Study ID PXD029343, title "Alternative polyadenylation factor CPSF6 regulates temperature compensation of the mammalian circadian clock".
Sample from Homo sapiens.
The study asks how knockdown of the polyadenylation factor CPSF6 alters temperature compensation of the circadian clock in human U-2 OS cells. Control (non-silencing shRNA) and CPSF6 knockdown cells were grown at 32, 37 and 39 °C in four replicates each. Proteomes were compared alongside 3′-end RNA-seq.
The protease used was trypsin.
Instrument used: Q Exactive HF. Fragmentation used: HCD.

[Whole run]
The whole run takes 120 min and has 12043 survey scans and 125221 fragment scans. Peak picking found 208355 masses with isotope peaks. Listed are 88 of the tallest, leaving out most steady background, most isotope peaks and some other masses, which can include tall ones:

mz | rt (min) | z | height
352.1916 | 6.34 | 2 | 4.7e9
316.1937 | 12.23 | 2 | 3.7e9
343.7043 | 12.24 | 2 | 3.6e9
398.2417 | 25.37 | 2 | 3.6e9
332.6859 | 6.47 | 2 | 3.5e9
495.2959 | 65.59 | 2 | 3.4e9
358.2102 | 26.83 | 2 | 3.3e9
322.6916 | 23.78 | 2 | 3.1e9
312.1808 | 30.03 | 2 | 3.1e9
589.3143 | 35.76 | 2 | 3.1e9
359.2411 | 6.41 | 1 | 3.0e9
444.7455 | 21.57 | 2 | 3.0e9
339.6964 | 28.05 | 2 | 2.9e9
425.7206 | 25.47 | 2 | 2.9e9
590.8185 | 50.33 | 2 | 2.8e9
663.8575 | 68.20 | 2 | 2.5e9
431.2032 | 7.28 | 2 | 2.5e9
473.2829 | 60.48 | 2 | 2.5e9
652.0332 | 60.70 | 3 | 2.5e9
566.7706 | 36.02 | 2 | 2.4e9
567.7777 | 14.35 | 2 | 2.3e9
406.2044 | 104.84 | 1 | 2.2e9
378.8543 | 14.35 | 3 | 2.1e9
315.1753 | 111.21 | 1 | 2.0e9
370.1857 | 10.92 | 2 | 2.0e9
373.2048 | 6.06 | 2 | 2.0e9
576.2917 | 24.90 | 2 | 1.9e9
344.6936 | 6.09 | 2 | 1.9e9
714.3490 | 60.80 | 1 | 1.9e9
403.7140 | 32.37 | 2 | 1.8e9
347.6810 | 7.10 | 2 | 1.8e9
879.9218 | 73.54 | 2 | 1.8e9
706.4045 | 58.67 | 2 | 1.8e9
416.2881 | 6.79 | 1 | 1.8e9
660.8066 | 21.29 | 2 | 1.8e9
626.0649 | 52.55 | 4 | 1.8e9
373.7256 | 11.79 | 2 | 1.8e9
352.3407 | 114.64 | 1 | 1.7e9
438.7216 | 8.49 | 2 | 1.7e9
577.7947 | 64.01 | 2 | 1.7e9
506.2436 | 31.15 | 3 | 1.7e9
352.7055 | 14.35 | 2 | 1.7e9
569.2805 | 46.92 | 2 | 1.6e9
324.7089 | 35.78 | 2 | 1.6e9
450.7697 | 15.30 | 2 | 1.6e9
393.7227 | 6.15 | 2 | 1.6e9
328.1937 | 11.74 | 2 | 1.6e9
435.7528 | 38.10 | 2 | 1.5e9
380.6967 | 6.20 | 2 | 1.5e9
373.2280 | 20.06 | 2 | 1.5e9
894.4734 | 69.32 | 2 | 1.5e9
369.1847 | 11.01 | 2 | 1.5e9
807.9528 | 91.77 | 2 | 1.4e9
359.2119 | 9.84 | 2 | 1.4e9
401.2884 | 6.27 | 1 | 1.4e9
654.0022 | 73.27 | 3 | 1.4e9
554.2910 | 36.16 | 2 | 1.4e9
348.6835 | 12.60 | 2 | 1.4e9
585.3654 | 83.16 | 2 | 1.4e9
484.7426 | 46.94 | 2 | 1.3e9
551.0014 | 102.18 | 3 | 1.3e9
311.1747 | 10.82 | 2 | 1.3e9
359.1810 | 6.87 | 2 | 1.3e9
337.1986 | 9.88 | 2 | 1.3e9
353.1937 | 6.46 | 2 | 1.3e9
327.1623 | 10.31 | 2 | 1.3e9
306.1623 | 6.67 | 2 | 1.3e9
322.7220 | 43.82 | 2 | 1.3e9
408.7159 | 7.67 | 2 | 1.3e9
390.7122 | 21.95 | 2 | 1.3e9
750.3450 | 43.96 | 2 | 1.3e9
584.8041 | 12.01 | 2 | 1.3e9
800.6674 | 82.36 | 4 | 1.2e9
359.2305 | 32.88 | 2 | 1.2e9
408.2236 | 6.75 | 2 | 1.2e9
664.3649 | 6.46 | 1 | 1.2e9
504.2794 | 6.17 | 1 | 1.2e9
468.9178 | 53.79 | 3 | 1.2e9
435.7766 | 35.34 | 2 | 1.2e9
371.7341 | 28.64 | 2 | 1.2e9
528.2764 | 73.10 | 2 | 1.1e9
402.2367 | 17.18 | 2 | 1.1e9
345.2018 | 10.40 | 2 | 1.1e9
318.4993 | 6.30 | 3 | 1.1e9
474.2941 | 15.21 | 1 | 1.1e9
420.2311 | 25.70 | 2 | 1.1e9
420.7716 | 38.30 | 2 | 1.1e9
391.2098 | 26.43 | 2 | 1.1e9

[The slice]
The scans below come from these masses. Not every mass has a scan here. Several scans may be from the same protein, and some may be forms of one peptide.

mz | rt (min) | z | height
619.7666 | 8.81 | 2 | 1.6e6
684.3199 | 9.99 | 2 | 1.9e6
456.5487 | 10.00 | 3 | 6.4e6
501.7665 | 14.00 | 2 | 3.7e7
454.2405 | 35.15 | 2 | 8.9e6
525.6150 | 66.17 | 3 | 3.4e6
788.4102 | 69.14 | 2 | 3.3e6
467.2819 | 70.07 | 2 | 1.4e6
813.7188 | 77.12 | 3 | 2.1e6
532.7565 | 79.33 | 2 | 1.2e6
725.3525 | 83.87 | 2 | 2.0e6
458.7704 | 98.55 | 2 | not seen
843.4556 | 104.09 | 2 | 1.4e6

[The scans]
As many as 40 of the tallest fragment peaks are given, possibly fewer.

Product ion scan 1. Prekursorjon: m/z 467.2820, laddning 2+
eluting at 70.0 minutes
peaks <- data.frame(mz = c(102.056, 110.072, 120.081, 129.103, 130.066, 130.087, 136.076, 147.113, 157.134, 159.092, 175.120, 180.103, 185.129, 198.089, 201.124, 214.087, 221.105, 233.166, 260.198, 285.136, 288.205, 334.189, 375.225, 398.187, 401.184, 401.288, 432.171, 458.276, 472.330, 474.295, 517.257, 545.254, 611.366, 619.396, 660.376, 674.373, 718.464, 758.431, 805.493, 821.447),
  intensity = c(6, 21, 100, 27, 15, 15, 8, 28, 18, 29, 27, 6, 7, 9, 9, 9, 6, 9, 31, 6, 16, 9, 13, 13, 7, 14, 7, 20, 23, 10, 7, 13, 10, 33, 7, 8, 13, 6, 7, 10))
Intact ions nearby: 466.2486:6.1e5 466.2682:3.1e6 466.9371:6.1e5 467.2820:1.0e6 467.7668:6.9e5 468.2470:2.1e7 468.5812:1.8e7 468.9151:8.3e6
Interpreted peaks:
120.081: immonium F
619.396: y5
175.120: y1
472.330: y4
458.276: prec-H2O²⁺
157.134: internal-AI-CO
288.205: y2
401.288: y3
718.464: y6
198.089: b2-H2O
805.493: y7
185.129: internal-AI
Assignment: QSVFAILR, probability 0.99
Probable second peptide in the scan: IM(+15.99)HFPTWVDLK/3 at m/z 468.25, with y1 147.113, y2 260.198, y3 375.225, b3 398.187, y4 474.295, b4 545.254, y5 660.376

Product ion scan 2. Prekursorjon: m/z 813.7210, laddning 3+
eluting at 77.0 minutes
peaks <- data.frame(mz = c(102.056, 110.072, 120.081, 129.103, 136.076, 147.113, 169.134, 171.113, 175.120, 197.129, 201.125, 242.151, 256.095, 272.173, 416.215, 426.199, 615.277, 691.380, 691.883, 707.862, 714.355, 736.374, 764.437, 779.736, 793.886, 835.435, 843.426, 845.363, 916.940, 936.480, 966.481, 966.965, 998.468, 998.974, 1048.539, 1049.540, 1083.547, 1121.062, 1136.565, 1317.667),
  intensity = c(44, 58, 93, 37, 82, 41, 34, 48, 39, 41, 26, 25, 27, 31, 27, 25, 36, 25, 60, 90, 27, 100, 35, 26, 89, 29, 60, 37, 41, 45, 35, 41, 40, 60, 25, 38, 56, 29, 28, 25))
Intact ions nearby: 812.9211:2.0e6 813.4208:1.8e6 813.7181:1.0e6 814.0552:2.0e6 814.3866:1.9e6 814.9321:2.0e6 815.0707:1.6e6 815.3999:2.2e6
Interpreted peaks:
736.374: y13²⁺
120.081: immonium F
707.862: y12²⁺
793.886: y14²⁺
136.076: immonium Y
843.426: y15²⁺
998.974: y17²⁺ M+1
110.072: immonium H
1083.547: y9
171.113: internal-GL
936.480: y8
102.056: immonium E
916.940: y16²⁺
998.468: y17²⁺
175.120: y1
272.173: y2
835.435: y7
256.095: b3-H2O
201.125: internal-TV
1317.667: y11
426.199: b5-H2O
Assignment: GSEGLYM(+15.99)VN(+0.98)GPPHFTESTVFPR, probability 0.99

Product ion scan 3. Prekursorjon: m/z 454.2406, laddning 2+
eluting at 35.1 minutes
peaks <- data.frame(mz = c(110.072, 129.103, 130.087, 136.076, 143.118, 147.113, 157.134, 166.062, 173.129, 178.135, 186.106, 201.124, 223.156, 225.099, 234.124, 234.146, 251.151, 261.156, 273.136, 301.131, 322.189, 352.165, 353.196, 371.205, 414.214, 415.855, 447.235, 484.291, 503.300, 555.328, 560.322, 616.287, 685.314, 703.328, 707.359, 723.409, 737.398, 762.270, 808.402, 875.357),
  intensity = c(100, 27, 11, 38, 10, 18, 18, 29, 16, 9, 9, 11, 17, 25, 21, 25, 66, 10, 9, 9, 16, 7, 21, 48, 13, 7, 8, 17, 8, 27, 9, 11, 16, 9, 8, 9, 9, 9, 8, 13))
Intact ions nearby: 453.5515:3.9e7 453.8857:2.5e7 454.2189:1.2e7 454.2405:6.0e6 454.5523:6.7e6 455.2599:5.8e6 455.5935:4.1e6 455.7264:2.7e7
Interpreted peaks:
129.103: y1-H2O
147.113: y1
173.129: a2
130.087: y1-NH3
201.124: b2
261.156: y2
560.322: y4
447.235: y3
707.359: y5
808.402: y6
Assignment: VTM(+15.99)LWNK, probability 0.90

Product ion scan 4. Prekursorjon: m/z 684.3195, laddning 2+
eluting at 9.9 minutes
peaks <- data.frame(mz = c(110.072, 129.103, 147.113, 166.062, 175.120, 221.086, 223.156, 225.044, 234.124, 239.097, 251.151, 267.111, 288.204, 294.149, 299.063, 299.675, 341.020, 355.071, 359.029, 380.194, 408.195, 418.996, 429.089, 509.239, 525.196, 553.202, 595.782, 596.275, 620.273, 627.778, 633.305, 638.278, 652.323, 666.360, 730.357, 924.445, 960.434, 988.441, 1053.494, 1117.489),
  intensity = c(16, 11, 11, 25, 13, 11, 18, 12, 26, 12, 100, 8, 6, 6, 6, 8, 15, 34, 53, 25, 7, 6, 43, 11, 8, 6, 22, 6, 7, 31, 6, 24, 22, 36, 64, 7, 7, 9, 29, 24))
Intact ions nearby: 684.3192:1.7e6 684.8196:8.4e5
Interpreted peaks:
251.151: b2
730.357: y6
666.360: y6-CH4SO
627.778: y10²⁺
1053.494: y9-CH4SO
380.194: b3
1117.489: y9
638.278: b5
595.782: y10-CH4SO²⁺
652.323: prec-CH4SO²⁺
223.156: a2
110.072: immonium H
509.239: b4
147.113: y1
129.103: y1-H2O
988.441: y8
525.196: internal-HEEE
267.111: internal-HE
620.273: b5-H2O
408.195: y3
924.445: y8-CH4SO
633.305: y5
294.149: y2
Assignment: LHEEEPPQNM(+15.99)K, probability 0.99

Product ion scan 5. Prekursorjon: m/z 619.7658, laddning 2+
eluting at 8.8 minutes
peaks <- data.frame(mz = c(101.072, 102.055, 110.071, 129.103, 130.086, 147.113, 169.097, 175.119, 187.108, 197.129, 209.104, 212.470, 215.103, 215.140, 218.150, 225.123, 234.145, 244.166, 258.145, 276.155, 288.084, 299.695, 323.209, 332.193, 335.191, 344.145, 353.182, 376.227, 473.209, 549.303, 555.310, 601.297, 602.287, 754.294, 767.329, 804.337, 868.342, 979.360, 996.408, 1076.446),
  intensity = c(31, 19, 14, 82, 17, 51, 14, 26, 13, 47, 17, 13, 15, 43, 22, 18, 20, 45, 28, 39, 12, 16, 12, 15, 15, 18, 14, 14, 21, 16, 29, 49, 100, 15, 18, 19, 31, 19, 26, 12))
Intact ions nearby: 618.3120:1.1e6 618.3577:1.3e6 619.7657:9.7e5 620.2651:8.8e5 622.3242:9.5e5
Interpreted peaks:
129.103: y1-H2O
147.113: y1
215.140: a2
276.155: y2
101.072: immonium Q
868.342: y7
258.145: y2-H2O
996.408: y8
979.360: y8-NH3
102.055: a1
804.337: y7-CH4SO
225.123: b2-H2O
130.086: y1-NH3
754.294: y6
353.182: b3-H2O
Assignment: ELQNDM(+15.99)TDEK, probability 0.99

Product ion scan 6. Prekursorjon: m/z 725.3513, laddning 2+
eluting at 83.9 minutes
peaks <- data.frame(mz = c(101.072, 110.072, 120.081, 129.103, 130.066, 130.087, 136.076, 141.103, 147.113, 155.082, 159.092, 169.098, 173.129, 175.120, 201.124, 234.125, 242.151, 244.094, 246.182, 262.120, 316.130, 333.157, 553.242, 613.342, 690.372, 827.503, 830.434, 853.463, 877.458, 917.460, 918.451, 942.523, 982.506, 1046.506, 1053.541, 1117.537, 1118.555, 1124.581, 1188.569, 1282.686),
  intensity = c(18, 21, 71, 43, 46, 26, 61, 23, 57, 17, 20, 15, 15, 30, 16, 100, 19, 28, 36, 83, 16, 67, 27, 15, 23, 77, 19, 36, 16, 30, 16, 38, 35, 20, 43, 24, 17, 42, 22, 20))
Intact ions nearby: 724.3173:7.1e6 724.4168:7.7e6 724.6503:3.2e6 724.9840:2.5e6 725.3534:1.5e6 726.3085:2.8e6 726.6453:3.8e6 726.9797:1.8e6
Interpreted peaks:
234.125: a2
262.120: b2
120.081: immonium F
333.157: b3
1053.541: y9-CH4SO
1124.581: y10-CH4SO
853.463: y7-CH4SO
982.506: y8-CH4SO
917.460: y7
175.120: y1
1117.537: y9
1188.569: y10
1046.506: y8
830.434: y6
316.130: b3-NH3
Assignment: NFAAESFTFLM(+15.99)R, probability 0.99

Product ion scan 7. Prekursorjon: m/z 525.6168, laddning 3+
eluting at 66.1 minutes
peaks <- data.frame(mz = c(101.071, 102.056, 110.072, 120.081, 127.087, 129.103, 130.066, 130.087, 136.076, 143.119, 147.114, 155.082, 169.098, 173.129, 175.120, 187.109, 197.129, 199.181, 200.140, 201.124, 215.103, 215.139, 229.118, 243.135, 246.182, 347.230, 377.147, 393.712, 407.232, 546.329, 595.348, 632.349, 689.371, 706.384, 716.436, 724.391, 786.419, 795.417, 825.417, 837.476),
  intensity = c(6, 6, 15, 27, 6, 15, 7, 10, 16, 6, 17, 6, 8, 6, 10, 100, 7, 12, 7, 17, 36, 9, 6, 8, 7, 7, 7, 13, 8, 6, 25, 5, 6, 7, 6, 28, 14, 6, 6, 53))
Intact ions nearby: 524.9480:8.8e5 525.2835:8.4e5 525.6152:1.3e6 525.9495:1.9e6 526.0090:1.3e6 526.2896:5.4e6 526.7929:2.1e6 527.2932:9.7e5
Interpreted peaks:
120.081: immonium F
147.114: y1
136.076: immonium Y
129.103: y1-H2O
786.419: y7
393.712: y7²⁺
130.087: y1-NH3
407.232: y3
200.140: a2
377.147: internal-NDF
101.071: immonium Q
689.371: y6
632.349: y5
Assignment: INDFVLSPGPQPYK, probability 0.90
Probable second peptide in the scan: DVLETFTVK/2 at m/z 526.29, with b2 215.103, y2 246.182, y3 347.230, y5 595.348, y6 724.391, y7 837.476

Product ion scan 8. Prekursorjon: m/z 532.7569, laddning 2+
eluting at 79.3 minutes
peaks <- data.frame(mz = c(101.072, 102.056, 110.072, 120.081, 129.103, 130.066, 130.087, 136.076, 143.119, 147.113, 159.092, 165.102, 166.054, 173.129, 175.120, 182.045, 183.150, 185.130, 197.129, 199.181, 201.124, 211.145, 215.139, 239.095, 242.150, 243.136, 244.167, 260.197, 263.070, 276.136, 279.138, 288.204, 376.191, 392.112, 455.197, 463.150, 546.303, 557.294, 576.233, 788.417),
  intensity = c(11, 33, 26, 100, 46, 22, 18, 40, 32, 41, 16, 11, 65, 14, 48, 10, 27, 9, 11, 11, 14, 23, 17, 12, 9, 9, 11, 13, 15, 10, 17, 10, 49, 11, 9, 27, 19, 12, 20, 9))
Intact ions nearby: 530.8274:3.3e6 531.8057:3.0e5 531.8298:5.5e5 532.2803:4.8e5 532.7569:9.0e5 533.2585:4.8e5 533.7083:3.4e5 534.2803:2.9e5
Interpreted peaks:
376.191: y3
175.120: y1
102.056: a1
463.150: b4
576.233: b5
392.112: b3
788.417: y7
Assignment: EM(+15.99)DALINSR, probability 0.99

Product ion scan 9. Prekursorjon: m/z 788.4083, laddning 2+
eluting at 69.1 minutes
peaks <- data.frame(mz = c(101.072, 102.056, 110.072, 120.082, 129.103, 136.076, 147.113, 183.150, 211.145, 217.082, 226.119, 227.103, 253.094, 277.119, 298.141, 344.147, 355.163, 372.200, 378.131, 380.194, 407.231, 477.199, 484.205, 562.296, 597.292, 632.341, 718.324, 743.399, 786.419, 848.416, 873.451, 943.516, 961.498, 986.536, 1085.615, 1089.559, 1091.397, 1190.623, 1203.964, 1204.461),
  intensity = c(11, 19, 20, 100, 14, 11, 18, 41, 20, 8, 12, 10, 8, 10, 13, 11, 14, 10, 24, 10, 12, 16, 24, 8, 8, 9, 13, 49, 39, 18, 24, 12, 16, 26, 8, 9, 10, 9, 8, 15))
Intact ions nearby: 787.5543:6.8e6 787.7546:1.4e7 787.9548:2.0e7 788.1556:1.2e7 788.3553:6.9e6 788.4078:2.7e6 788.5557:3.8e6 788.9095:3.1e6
Against scan 7, this peptide measures about 0.97 Da heavier. Shared peaks include scan 7's y1, y3, y5 and y7.
Interpreted peaks:
120.082: immonium F
786.419: y7
986.536: y9
873.451: y8
378.131: internal-N(+0.98)DF
147.113: y1
477.199: internal-N(+0.98)DFV
129.103: y1-H2O
407.231: y3
136.076: immonium Y
344.147: b3
101.072: immonium Q
380.194: internal-PGPQ
632.341: y5
1085.615: y10
Assignment: IN(+0.98)DFVLSPGPQPYK, probability 0.98

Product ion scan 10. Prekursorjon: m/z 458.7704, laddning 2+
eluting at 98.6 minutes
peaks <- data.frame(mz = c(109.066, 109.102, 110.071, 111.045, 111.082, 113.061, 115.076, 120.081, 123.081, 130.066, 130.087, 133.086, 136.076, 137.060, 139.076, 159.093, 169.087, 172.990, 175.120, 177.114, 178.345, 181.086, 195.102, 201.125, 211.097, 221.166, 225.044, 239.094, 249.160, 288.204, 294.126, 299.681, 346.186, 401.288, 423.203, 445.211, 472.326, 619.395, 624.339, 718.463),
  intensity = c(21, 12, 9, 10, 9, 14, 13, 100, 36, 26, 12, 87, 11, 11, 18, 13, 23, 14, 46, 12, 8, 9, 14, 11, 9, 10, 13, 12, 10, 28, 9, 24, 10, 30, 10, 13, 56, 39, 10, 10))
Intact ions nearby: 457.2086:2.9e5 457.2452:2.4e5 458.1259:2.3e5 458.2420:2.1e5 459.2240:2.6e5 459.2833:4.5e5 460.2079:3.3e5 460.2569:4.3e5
Compared with scan 1, the neutral mass is about 17.02 Da lighter. The peaks in common include scan 1's y1, y2, y3, y4, y5 and y6.
Interpreted peaks:
120.081: immonium F
472.326: y4
175.120: y1
619.395: y5
401.288: y3
288.204: y2
445.211: b4
718.463: y6
Assignment: (-17.03)-QSVFAILR, probability 0.99

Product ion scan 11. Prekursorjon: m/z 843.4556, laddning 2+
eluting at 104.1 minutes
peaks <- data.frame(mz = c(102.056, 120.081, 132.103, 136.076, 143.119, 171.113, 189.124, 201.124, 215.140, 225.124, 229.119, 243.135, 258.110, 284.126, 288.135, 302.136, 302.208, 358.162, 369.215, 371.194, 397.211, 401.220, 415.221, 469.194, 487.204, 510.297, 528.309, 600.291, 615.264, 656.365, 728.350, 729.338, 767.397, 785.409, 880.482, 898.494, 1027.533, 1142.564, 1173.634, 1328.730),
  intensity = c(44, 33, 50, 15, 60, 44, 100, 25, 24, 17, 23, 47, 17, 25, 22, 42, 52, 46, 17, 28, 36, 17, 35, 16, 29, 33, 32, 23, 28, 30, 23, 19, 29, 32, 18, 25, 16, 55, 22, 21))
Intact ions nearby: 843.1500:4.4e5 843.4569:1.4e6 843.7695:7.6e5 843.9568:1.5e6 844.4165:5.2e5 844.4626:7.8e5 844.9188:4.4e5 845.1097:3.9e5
Interpreted peaks:
189.124: y2
1142.564: b10
302.208: y3
132.103: y1
243.135: internal-EL
358.162: internal-LED
171.113: y2-H2O
102.056: a1
302.136: b3
397.211: b4-H2O
415.221: b4
510.297: b5-H2O
528.309: b5
785.409: b7
656.365: b6
767.397: b7-H2O
487.204: internal-ELED
371.194: internal-LQE
201.124: internal-DL-CO
284.126: b3-H2O
898.494: b8
215.140: internal-EL-CO
229.119: internal-DL
880.482: b8-H2O
258.110: internal-QE
225.124: internal-EL-H2O
1027.533: b9
Assignment: ETALLQELEDLELGI, probability 0.99

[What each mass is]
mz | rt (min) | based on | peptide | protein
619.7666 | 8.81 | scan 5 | ELQNDM(+15.99)TDEK | UTP20
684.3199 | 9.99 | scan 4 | LHEEEPPQNM(+15.99)K | EIF2A
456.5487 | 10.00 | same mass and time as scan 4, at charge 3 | LHEEEPPQNM(+15.99)K | EIF2A
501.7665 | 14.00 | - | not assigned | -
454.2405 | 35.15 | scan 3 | VTM(+15.99)LWNK | EIF2A
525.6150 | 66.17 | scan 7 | INDFVLSPGPQPYK | EIF2A
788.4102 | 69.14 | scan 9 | IN(+0.98)DFVLSPGPQPYK | EIF2A
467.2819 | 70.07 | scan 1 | QSVFAILR | UTP20
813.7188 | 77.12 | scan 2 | GSEGLYM(+15.99)VN(+0.98)GPPHFTESTVFPR | EIF2A
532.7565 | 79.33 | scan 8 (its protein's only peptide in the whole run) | EM(+15.99)DALINSR | ZKSCAN2 (rests on one peptide)
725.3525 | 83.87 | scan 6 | NFAAESFTFLM(+15.99)R | UTP20
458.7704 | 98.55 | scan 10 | (-17.03)-QSVFAILR | UTP20
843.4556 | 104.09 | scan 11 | ETALLQELEDLELGI | EIF2A

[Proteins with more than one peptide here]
- Scans 1, 5, 6 and 10: 3 peptides of Small subunit processome component 20 homolog (UTP20, O75691). These scans cover residues 187-198, 673-680 and 773-782 of its 2785 residues.
- Scans 2, 3, 4, 7, 9 and 11: 5 peptides of Eukaryotic translation initiation factor 2A (EIF2A, Q9BY44). These scans cover residues 12-33, 170-183, 224-230, 461-471 and 571-585 of its 585 residues.